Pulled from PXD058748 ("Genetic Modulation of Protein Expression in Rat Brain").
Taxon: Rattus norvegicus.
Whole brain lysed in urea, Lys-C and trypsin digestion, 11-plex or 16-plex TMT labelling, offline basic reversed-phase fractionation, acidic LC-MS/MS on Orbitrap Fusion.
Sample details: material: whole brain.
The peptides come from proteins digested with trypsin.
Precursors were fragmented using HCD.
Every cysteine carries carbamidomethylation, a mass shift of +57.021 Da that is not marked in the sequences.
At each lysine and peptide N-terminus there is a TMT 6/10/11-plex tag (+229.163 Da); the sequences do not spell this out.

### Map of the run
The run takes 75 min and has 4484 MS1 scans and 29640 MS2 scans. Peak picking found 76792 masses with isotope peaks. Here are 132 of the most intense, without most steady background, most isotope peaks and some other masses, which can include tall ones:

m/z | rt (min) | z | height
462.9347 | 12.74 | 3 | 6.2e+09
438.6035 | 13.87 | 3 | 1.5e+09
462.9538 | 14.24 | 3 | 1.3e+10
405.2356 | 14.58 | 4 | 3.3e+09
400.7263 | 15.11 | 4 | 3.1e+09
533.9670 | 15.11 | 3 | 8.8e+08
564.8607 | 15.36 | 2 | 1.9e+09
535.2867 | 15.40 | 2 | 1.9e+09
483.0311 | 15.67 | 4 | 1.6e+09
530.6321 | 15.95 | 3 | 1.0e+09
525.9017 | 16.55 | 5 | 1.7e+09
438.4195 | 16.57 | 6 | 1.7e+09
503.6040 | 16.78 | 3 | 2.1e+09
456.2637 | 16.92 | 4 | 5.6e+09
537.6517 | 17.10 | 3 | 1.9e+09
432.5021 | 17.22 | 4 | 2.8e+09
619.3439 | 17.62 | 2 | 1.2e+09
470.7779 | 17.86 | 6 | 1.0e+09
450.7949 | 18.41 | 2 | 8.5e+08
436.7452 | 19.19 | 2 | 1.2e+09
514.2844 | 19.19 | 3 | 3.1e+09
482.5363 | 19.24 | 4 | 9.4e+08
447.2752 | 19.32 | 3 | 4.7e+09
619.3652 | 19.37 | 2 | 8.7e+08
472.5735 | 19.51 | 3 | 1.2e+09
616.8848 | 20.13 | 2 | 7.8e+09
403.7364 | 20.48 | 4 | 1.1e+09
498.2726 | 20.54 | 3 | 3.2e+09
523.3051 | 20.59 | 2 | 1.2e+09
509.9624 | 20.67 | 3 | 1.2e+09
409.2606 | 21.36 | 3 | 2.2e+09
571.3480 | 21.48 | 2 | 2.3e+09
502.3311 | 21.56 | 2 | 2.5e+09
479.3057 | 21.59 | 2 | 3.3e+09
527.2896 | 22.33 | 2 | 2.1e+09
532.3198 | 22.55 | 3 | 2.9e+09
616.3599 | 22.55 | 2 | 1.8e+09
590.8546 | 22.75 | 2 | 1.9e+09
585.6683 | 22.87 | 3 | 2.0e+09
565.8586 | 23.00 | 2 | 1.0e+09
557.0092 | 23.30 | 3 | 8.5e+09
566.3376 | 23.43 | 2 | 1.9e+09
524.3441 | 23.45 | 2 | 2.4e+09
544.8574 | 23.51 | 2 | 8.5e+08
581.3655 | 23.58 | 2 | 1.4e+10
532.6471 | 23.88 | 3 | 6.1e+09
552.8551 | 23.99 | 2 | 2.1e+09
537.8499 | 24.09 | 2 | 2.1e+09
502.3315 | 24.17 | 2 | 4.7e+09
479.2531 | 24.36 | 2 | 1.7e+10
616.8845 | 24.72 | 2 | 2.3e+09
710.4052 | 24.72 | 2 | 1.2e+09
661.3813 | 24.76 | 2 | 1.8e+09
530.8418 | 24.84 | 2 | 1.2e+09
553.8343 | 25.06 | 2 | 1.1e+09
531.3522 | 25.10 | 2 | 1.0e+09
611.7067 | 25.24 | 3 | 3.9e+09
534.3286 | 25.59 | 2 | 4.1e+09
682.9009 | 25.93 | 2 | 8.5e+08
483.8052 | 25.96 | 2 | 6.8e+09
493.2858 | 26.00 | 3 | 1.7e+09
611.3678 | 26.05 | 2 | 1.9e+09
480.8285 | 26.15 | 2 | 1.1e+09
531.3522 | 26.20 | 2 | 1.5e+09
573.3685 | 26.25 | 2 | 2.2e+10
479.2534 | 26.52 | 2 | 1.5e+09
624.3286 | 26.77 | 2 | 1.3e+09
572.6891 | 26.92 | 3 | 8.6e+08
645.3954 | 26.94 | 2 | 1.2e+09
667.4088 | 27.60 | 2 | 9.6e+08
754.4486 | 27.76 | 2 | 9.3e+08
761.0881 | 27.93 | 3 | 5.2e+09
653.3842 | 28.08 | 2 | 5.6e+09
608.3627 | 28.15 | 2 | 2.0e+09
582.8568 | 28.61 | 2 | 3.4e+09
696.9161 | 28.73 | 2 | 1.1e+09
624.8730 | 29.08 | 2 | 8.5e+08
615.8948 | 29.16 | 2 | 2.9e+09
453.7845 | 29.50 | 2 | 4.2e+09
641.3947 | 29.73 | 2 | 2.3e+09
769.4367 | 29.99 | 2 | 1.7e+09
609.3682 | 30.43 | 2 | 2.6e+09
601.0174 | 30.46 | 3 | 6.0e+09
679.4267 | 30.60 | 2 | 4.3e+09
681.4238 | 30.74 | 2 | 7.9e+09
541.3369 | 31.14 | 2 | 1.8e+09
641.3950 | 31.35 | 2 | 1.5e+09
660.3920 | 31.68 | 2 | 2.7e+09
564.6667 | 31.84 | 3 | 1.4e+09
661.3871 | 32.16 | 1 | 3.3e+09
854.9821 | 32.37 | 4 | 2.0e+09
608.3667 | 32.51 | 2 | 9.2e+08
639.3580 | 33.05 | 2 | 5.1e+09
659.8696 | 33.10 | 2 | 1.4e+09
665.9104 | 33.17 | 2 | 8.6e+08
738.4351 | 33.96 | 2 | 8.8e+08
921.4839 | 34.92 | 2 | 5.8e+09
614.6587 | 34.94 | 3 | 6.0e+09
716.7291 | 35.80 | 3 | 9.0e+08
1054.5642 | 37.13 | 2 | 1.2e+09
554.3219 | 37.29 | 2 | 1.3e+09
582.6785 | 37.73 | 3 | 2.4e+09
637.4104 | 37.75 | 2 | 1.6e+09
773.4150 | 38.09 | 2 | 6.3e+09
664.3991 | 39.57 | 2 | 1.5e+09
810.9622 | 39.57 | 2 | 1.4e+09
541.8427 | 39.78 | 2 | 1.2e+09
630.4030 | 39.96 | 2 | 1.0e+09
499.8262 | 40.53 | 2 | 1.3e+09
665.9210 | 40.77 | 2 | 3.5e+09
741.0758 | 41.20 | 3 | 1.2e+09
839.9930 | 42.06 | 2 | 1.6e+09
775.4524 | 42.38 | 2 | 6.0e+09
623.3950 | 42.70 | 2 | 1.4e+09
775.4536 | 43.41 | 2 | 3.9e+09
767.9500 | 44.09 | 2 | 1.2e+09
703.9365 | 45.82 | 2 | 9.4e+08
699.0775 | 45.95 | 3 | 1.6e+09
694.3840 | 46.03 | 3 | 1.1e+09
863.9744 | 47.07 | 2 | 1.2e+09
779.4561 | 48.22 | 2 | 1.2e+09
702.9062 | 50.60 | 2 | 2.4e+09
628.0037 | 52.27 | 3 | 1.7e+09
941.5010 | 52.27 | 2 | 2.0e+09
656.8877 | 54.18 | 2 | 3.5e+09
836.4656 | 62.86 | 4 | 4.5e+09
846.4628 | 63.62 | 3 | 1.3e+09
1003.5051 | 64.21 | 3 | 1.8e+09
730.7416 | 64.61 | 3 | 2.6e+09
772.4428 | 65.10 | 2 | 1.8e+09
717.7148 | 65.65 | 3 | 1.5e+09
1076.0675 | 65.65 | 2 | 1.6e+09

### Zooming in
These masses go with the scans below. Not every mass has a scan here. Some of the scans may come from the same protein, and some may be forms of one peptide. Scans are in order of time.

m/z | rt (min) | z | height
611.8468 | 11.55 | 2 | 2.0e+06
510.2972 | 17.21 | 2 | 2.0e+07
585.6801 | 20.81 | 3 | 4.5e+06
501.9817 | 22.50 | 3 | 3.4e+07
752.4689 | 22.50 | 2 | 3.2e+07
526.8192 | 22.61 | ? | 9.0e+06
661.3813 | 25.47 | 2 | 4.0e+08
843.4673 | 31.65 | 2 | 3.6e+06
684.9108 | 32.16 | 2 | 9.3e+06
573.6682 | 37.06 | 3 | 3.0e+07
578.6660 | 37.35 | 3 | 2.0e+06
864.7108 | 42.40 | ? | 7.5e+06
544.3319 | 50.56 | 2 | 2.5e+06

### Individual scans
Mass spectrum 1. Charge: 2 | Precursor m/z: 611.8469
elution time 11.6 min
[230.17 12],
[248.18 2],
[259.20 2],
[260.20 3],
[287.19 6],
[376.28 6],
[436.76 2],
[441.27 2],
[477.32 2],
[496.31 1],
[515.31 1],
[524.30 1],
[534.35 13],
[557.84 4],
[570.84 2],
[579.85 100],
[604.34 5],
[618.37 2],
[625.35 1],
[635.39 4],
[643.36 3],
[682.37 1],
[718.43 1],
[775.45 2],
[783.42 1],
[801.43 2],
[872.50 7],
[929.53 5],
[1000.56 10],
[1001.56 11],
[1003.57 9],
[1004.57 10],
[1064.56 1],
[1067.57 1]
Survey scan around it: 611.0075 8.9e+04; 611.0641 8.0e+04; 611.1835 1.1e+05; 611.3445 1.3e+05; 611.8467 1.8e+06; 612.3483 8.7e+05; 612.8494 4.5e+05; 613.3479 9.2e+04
Leading candidate: GPGM[Oxidation]TGTK (very strong, 99%)
Source protein: RNA-binding protein 10 (Rbm10, P70501)
Peak labels: tag ion = 230.17; a(1) = 259.20; b(1) = 287.19; y(1) = 376.28; b(3) = 441.27; y(2) = 477.32; b(4)-CH4SO = 524.30; y(3) = 534.35; precursor-CH4SO²⁺ = 579.85; y(4)-NH3 = 618.37; b(5)-CH4SO = 625.35; y(4) = 635.39; b(6)-CH4SO = 682.37; y(5)-CH4SO = 718.43; y(6)-CH4SO = 775.45; b(7)-CH4SO = 783.42; y(7)-CH4SO = 872.50

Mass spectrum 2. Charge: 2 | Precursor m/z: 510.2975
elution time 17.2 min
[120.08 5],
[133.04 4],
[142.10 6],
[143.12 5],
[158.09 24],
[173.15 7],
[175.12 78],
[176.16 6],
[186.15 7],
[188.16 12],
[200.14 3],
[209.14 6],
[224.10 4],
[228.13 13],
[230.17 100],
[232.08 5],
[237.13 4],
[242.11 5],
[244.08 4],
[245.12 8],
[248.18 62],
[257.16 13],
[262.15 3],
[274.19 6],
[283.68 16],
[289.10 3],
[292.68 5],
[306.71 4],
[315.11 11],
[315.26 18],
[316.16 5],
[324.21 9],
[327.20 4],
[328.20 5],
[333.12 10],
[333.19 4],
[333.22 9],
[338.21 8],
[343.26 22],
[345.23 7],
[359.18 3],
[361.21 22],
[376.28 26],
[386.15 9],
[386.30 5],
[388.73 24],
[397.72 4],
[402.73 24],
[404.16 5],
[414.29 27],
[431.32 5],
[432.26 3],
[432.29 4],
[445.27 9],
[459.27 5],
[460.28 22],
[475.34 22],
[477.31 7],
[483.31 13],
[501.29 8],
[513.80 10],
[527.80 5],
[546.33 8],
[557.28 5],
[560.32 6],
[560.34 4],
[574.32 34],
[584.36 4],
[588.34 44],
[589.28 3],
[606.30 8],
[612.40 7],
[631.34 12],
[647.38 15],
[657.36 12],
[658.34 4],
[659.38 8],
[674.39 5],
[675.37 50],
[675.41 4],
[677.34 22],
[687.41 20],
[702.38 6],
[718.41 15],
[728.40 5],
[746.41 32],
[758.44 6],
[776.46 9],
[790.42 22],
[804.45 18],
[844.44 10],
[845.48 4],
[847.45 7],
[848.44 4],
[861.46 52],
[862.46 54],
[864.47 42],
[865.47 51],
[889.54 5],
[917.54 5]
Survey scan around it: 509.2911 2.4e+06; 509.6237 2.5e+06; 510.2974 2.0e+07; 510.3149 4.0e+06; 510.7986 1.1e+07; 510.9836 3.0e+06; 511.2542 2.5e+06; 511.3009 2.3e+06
Leading candidate: MVQVASR (moderate, 80%) / LACTAVR (very weak, 10%)
Source protein: Xanthine dehydrogenase/oxidase (Xdh, P22985), if the peptide is right
Peak labels under the best match: y(1)-NH3 = 158.09; y(1) = 175.12; tag ion = 230.17; y(2)-NH3 = 245.12; y(2) = 262.15; y(3)-NH3 = 316.16; internal VQV = 327.20; y(3) = 333.19; a(1) = 333.22; b(1) = 361.21; y(4) = 432.26; a(2) = 432.29; b(2) = 460.28; precursor-H2O²⁺ = 501.29; y(5) = 560.32; a(3) = 560.34; b(3) = 588.34; y(6) = 659.38; b(4) = 687.41; b(5) = 758.44; b(6) = 845.48

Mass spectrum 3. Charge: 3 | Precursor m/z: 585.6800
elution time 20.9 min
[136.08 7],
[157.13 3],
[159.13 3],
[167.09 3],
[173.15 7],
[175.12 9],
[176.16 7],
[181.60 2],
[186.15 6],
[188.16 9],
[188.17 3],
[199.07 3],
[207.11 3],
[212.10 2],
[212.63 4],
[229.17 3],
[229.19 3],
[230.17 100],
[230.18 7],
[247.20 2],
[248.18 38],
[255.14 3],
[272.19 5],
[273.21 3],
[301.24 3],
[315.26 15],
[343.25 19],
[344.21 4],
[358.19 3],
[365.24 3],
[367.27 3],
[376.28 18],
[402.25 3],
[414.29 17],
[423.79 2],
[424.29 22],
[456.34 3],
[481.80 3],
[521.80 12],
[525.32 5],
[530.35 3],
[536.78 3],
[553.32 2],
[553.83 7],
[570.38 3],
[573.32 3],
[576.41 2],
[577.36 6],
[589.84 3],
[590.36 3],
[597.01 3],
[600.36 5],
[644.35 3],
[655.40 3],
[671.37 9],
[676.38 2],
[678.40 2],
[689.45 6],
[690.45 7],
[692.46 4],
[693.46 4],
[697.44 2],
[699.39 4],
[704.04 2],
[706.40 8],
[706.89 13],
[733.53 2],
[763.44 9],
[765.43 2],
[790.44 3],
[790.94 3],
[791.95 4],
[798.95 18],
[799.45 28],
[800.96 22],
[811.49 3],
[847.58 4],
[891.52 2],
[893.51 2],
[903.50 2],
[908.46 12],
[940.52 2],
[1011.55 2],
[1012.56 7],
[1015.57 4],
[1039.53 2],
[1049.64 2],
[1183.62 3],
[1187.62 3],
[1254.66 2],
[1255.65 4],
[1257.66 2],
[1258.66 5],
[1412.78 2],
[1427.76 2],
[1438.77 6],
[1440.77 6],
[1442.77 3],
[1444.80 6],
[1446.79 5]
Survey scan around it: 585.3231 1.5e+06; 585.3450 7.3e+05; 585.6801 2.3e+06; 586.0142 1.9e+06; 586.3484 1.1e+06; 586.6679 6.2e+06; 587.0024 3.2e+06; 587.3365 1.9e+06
Leading candidate: LAYESDNKK (very strong, 99%)
Source protein: Tetratricopeptide repeat protein 19, mitochondrial (Ttc19, D4A6D7)
Peak labels: Imm-Y = 136.08; tag ion = 230.17; a(1) = 315.26; b(1) = 343.25; y(2)²⁺ = 367.27; y(1) = 376.28; b(2) = 414.29; y(3)²⁺ = 424.29; y(4)²⁺ = 481.80; y(5)²⁺ = 525.32; b(3) = 577.36; y(6)²⁺ = 589.84; y(7)²⁺ = 671.37; a(4) = 678.40; b(4) = 706.40; y(8)²⁺ = 706.89; y(2) = 733.53; y(3) = 847.58; b(6) = 908.46; y(5) = 1049.64; y(8) = 1412.78

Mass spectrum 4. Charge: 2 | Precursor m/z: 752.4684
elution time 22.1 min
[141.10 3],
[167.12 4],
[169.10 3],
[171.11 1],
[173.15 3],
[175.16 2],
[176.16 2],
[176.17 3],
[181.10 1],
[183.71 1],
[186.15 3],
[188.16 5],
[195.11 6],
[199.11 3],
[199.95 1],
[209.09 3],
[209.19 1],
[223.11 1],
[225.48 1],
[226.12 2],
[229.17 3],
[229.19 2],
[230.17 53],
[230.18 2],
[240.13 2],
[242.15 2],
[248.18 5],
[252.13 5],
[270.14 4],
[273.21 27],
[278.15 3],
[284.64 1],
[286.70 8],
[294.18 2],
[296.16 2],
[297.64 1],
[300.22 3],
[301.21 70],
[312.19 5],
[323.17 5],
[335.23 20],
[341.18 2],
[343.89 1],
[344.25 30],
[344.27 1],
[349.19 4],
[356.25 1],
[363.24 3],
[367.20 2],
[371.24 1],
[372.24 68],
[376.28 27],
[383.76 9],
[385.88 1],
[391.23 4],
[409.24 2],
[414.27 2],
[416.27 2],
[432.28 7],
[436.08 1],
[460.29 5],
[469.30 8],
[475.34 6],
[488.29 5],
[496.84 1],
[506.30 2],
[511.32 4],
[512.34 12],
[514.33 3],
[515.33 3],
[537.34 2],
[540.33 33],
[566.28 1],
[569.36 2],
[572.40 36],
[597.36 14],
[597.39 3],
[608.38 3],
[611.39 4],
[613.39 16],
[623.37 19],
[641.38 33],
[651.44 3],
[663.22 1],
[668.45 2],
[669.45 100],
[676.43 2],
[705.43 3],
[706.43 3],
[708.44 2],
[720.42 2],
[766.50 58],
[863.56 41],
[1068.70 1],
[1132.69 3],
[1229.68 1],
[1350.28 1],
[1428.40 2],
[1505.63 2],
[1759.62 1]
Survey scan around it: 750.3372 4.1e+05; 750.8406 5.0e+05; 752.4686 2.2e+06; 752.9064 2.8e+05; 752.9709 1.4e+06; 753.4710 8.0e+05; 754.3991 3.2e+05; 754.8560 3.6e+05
Leading candidate: AAPATPPPPVK (very strong, 99%)
Source protein: NCK interacting protein with SH3 domain (Nckipsd, D3ZWX4)
Peak labels: internal AP-CO = 141.10; internal PP-CO = 167.12; internal AP = 169.10; internal TP-CO = 171.11; internal TP-H2O = 181.10; internal PP = 195.11; internal TP = 199.11; tag ion = 230.17; internal APA = 240.13; internal PAT-H2O = 252.13; internal PAT = 270.14; a(1) = 273.21; internal TPP-H2O = 278.15; internal PPV = 294.18; internal TPP = 296.16; b(1) = 301.21; internal APAT = 341.18; a(2) = 344.25; internal PATP = 367.20; b(2) = 372.24; y(1) = 376.28; y(5)²⁺ = 383.76; internal PPPV = 391.23; y(6)²⁺ = 432.28; b(3) = 469.30; y(2) = 475.34; internal PPPPV = 488.29; a(4) = 512.34; b(4) = 540.33; y(3) = 572.40; a(5) = 613.39; b(5)-H2O = 623.37; b(5) = 641.38; y(4)-H2O = 651.44; y(4) = 669.45; b(6)-H2O = 720.42; y(5) = 766.50; y(6) = 863.56; y(9) = 1132.69

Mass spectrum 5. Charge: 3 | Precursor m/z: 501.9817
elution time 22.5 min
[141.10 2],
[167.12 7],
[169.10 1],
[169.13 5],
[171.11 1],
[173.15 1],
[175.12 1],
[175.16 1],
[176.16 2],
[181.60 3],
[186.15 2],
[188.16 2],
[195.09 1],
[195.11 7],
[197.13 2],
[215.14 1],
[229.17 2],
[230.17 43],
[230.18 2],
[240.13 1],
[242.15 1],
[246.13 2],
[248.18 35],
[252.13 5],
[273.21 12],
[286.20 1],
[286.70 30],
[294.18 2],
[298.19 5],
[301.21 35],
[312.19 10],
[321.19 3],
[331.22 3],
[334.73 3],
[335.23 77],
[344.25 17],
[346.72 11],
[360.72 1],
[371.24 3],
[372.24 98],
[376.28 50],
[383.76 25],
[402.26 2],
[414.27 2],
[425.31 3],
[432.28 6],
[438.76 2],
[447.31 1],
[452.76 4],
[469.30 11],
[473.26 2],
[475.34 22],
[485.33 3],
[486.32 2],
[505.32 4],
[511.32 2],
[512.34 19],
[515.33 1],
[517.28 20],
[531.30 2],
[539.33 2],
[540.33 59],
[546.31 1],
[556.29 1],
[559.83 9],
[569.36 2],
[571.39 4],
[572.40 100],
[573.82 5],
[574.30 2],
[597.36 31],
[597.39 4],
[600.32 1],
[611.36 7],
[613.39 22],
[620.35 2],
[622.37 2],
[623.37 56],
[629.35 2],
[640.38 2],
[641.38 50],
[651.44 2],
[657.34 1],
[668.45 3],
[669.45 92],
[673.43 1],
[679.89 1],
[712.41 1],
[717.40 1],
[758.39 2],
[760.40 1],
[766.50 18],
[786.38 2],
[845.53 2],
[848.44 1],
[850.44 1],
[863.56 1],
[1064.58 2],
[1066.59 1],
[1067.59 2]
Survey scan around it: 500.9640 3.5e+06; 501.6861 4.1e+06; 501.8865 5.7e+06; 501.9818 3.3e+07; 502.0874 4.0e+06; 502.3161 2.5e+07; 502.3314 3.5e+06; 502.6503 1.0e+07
The same neutral mass as scan 4, in a different charge state and at about the same time. Shared peaks include that scan's y(1), y(2), y(3), y(4), y(5), y(5)²⁺, y(6) and y(6)²⁺.
Leading candidate: AAPATPPPPVK (very strong, 99%)
Source protein: NCK interacting protein with SH3 domain (Nckipsd, D3ZWX4)
Peak labels: internal AP-CO = 141.10; internal PP-CO = 167.12; internal AP = 169.10; internal PV-CO = 169.13; internal PP = 195.11; internal PV = 197.13; tag ion = 230.17; internal APA = 240.13; a(1) = 273.21; y(3)²⁺ = 286.70; internal PPV = 294.18; b(1) = 301.21; y(4)²⁺ = 335.23; a(2) = 344.25; b(2) = 372.24; y(1) = 376.28; y(5)²⁺ = 383.76; y(6)²⁺ = 432.28; b(3) = 469.30; y(2) = 475.34; a(4) = 512.34; b(4) = 540.33; y(3) = 572.40; a(5) = 613.39; b(5)-H2O = 623.37; b(5) = 641.38; y(4)-H2O = 651.44; y(4) = 669.45; y(5) = 766.50; y(6) = 863.56

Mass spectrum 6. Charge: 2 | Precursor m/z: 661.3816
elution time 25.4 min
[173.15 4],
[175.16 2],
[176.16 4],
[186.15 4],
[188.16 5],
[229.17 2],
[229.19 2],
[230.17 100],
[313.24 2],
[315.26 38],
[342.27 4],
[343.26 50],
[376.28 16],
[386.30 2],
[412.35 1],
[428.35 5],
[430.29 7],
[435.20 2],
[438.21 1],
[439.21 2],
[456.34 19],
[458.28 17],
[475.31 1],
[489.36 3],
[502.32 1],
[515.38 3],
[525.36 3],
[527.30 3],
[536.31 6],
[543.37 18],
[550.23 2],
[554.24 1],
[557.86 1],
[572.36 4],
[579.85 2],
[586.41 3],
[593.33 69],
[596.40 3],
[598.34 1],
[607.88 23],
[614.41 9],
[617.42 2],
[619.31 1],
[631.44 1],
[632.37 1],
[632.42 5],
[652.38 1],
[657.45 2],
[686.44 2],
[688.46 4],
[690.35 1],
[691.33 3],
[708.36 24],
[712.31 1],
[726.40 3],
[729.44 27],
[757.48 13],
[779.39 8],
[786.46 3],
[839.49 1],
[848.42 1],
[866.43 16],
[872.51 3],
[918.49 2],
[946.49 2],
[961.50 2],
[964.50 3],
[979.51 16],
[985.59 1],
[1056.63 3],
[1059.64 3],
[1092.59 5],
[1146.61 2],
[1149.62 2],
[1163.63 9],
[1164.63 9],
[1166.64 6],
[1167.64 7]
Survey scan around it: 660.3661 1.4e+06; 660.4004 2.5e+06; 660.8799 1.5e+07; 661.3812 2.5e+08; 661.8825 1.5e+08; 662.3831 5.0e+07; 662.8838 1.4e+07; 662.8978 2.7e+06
Leading candidate: ILSDCQK (weak, 55%) / ILSDQCK (very weak, 15%)
Source protein: Frizzled-6 (Fzd6, A6HR66), if the peptide is right
Peak labels under the best match: tag ion = 230.17; a(1) = 315.26; b(1) = 343.26; y(1) = 376.28; a(2) = 428.35; b(2) = 456.34; a(3) = 515.38; b(3)-H2O = 525.36; b(3) = 543.37; precursor-H2O²⁺ = 652.38; y(4) = 779.39; y(5)-H2O = 848.42; y(5) = 866.43; a(6) = 918.49; b(6) = 946.49; y(6)-H2O = 961.50; y(6) = 979.51

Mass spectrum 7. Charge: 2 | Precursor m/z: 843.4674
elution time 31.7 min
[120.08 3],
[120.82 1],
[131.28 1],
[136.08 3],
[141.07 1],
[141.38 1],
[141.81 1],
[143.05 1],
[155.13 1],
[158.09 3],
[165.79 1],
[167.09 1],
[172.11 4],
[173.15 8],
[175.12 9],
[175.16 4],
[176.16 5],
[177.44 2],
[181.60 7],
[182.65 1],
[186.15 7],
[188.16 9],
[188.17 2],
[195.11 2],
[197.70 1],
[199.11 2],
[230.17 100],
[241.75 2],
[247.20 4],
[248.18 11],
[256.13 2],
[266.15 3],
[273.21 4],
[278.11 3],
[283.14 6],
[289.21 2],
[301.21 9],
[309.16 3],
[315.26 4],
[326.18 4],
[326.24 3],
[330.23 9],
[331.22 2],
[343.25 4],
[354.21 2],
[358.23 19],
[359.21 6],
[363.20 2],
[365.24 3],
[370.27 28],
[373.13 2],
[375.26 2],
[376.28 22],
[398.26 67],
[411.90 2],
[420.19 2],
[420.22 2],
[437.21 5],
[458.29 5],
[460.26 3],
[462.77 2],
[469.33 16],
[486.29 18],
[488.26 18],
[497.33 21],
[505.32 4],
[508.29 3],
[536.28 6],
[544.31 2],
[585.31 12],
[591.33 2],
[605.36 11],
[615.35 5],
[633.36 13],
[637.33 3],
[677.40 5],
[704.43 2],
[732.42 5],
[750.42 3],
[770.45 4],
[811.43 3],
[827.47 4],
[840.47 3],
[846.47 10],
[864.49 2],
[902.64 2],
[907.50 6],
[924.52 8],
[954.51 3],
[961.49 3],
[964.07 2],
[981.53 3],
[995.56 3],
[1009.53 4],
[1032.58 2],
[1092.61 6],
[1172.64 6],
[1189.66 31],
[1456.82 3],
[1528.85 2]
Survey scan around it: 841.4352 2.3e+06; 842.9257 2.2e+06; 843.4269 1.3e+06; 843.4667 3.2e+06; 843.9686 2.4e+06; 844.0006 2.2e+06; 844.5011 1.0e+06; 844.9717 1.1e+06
Leading candidate: QQFVNYATEK (very strong, 99%)
Source protein: Mitofusin-1 (Mfn1, Q8R4Z9)
Peak labels: Imm-F = 120.08; Imm-Y = 136.08; tag ion = 230.17; a(1) = 330.23; b(1) = 358.23; y(1) = 376.28; a(2) = 458.29; b(2) = 486.29; y(2) = 505.32; a(3) = 605.36; b(3)-H2O = 615.35; b(3) = 633.36; y(4) = 677.40; a(4) = 704.43; b(4) = 732.42; y(5) = 840.47; b(5) = 846.47; y(6) = 954.51; a(6) = 981.53; b(6) = 1009.53

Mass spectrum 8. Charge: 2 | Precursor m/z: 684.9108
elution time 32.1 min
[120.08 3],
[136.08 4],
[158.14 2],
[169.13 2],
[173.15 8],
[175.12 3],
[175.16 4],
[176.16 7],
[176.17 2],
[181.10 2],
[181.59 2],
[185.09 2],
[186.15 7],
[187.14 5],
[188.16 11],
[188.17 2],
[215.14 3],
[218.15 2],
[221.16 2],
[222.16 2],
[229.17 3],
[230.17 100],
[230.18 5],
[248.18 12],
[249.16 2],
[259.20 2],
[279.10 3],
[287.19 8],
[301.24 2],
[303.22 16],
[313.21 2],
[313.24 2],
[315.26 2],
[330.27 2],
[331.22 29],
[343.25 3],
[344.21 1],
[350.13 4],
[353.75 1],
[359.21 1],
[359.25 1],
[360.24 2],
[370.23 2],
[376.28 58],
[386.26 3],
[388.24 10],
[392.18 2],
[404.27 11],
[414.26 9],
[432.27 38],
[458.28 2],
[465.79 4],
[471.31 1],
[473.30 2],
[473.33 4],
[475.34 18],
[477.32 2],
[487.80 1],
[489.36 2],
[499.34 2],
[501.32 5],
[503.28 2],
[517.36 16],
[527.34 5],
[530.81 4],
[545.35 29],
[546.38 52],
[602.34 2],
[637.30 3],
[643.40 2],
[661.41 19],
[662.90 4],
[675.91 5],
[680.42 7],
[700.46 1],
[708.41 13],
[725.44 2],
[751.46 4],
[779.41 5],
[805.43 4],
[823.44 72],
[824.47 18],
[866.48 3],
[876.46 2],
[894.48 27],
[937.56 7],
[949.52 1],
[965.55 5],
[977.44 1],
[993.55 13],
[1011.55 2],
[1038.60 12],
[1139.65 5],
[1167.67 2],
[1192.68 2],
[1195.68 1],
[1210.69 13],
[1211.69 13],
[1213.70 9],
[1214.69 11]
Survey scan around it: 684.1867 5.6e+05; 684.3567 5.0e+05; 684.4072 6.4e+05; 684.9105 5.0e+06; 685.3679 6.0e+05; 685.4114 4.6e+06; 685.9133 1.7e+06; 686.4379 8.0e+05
Leading candidate: TTLYDAVK (very strong, 99%)
Source protein: Phosphatidylinositol 3-kinase regulatory subunit beta (Pik3r2, Q63788)
Peak labels: Imm-Y = 136.08; internal TL-CO = 187.14; internal TL = 215.14; tag ion = 230.17; internal YD = 279.10; a(1) = 303.22; b(1) = 331.22; internal YDA = 350.13; y(1)-NH3 = 359.25; y(1) = 376.28; internal LYD = 392.18; a(2) = 404.27; b(2)-H2O = 414.26; b(2) = 432.27; y(2) = 475.34; a(3) = 517.36; b(3)-H2O = 527.34; b(3) = 545.35; y(3) = 546.38; y(4)-H2O = 643.40; y(4) = 661.41; precursor-H2O²⁺ = 675.91; a(4) = 680.42; b(4) = 708.41; b(5)-H2O = 805.43; b(5) = 823.44; y(5) = 824.47; a(6) = 866.48; b(6)-H2O = 876.46; b(6) = 894.48; y(6) = 937.56; a(7) = 965.55; b(7) = 993.55; y(7) = 1038.60

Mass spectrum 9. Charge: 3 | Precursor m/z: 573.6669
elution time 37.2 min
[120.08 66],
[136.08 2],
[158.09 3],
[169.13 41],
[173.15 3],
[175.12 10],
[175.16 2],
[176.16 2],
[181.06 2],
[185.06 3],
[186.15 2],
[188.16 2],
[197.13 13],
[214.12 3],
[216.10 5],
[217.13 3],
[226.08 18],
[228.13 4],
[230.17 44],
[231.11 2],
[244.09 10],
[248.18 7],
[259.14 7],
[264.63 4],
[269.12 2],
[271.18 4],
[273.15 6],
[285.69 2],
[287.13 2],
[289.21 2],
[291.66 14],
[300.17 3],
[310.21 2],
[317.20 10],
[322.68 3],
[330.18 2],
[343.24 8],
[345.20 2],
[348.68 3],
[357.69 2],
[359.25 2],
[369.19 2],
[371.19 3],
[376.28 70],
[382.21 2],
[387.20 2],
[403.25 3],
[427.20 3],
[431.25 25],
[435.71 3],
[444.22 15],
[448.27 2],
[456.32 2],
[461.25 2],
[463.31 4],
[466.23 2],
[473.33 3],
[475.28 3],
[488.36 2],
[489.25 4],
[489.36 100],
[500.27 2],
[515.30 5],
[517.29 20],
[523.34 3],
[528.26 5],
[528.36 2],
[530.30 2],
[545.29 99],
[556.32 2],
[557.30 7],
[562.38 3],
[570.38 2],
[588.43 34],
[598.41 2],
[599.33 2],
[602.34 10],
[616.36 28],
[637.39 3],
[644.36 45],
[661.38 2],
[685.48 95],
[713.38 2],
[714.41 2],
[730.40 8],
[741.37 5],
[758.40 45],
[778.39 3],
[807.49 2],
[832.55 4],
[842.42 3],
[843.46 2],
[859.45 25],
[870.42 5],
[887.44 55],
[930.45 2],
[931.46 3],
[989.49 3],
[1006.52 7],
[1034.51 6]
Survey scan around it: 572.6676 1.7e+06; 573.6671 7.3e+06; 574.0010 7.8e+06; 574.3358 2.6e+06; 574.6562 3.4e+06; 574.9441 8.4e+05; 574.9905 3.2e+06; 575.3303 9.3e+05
Leading candidate: SNNVNEFPVLK (very strong, 99%)
Source protein: Exportin-2 (Cse1l, A0ABK0L107)
Peak labels: Imm-F = 120.08; internal PV-CO = 169.13; internal PV = 197.13; internal NV = 214.12; internal NE-CO = 216.10; internal NE-H2O = 226.08; tag ion = 230.17; internal NE = 244.09; a(1) = 289.21; internal PVL = 310.21; b(1) = 317.20; y(4)²⁺ = 343.24; y(1)-NH3 = 359.25; y(1) = 376.28; a(2) = 403.25; b(2) = 431.25; y(2) = 489.36; a(3) = 517.29; b(3)-NH3 = 528.26; b(3) = 545.29; y(3) = 588.43; a(4) = 616.36; b(4) = 644.36; y(4) = 685.48; a(5) = 730.40; b(5)-NH3 = 741.37; b(5) = 758.40; y(5) = 832.55; a(6) = 859.45; b(6)-NH3 = 870.42; b(6) = 887.44; a(7) = 1006.52; b(7) = 1034.51

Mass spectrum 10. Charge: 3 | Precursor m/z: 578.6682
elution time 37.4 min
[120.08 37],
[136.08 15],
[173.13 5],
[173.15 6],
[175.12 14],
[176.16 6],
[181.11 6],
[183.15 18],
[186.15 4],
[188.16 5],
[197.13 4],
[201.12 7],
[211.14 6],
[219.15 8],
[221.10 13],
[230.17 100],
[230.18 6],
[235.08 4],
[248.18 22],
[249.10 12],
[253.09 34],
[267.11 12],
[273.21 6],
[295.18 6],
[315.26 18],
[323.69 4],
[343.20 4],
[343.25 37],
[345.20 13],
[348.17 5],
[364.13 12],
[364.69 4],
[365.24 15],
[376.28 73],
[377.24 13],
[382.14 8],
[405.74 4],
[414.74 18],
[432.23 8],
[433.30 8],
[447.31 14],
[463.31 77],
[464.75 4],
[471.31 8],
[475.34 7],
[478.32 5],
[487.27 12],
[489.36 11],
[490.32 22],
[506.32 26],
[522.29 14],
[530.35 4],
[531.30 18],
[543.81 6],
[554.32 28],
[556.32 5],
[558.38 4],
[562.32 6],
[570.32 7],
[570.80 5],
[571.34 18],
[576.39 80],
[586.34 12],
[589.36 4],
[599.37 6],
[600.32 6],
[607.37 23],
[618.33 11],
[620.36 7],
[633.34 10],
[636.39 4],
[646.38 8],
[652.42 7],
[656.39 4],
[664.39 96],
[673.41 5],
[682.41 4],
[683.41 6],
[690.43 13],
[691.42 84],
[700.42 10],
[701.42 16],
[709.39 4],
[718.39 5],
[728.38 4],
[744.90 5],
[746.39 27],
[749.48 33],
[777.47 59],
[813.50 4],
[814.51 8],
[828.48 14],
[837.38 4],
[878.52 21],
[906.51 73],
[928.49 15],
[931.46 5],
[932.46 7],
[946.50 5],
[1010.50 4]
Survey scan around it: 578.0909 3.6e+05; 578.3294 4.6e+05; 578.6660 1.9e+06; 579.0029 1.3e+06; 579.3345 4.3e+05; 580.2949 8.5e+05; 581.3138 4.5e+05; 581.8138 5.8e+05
Leading candidate: LYTGLEHDLSK (very strong, 99%)
Source protein: Proteasome activator complex subunit 4 (Psme4, A0A0G2KAX0)
Peak labels: Imm-Y = 136.08; internal LS-CO = 173.13; internal LS = 201.12; tag ion = 230.17; internal EH-H2O = 249.10; internal HD = 253.09; internal EH = 267.11; a(1) = 315.26; b(1) = 343.25; internal EHD-H2O = 364.13; y(1) = 376.28; internal EHD = 382.14; y(5)-H2O²⁺ = 405.74; y(5)²⁺ = 414.74; y(2) = 463.31; a(2) = 478.32; b(2) = 506.32; b(7)²⁺ = 522.29; y(3)-H2O = 558.38; b(8)-H2O²⁺ = 570.80; y(3) = 576.39; b(3)-H2O = 589.36; b(3) = 607.37; a(4) = 636.39; b(4)-H2O = 646.38; b(4) = 664.39; y(4)-H2O = 673.41; y(4) = 691.42; a(5) = 749.48; b(5) = 777.47; y(5) = 828.48; a(6) = 878.52; b(6) = 906.51

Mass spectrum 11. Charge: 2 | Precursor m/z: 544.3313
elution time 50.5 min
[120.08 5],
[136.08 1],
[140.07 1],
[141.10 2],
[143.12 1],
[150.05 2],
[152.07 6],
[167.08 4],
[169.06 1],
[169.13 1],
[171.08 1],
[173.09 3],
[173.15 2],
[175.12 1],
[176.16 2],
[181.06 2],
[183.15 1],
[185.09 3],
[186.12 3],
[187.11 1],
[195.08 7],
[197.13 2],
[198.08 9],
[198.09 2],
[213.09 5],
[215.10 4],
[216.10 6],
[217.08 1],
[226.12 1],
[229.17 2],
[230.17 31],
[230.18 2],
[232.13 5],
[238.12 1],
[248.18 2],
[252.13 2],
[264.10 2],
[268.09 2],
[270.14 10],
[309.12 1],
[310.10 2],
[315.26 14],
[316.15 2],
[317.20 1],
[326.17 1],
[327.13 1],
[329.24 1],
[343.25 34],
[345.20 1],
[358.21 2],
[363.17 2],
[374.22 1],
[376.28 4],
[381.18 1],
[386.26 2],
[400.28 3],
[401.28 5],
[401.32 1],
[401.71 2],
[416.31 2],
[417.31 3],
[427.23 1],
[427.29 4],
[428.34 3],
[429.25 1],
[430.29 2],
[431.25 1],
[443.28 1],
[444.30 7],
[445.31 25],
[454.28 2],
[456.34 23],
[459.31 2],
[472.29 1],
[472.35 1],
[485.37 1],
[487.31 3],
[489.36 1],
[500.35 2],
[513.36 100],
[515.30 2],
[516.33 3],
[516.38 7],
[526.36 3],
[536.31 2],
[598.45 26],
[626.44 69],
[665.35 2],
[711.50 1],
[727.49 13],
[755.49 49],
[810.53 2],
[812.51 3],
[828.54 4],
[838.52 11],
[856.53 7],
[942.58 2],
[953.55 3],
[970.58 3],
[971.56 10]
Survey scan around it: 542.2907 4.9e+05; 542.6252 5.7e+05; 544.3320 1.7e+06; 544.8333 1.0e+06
Leading candidate: LLGLETNV (very strong, 99%)
Source protein: Rho guanine nucleotide exchange factor 26 (Arhgef26, D4A1D2)
Peak labels: internal TN-H2O = 198.09; y(2)-NH3 = 215.10; internal TN = 216.10; tag ion = 230.17; y(2) = 232.13; a(1) = 315.26; y(3)-NH3 = 316.15; b(1) = 343.25; a(2) = 428.34; b(2) = 456.34; a(3) = 485.37; b(3) = 513.36; a(4) = 598.45; b(4) = 626.44; a(5) = 727.49; b(5) = 755.49; a(6) = 828.54; b(6)-H2O = 838.52; b(6) = 856.53; a(7) = 942.58; b(7)-NH3 = 953.55; b(7) = 970.58

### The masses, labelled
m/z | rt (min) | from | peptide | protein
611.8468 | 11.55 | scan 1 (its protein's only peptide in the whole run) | GPGM[Oxidation]TGTK | Rbm10 (rests on one peptide)
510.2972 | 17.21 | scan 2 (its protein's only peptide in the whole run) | MVQVASR (uncertain) | Xdh, if the peptide is right (rests on one peptide)
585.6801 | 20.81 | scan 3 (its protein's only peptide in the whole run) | LAYESDNKK | Ttc19 (rests on one peptide)
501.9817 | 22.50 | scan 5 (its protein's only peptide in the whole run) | AAPATPPPPVK | Nckipsd (rests on one peptide)
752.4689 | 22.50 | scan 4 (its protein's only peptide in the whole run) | AAPATPPPPVK | Nckipsd (rests on one peptide)
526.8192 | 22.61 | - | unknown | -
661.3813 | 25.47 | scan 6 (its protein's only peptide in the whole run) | ILSDCQK (uncertain) | Fzd6, if the peptide is right (rests on one peptide)
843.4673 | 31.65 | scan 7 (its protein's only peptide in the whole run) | QQFVNYATEK | Mfn1 (rests on one peptide)
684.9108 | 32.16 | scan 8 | TTLYDAVK | Pik3r2
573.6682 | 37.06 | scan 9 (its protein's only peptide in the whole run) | SNNVNEFPVLK | Cse1l (rests on one peptide)
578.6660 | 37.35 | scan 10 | LYTGLEHDLSK | Psme4
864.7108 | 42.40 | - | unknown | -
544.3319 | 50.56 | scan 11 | LLGLETNV | Arhgef26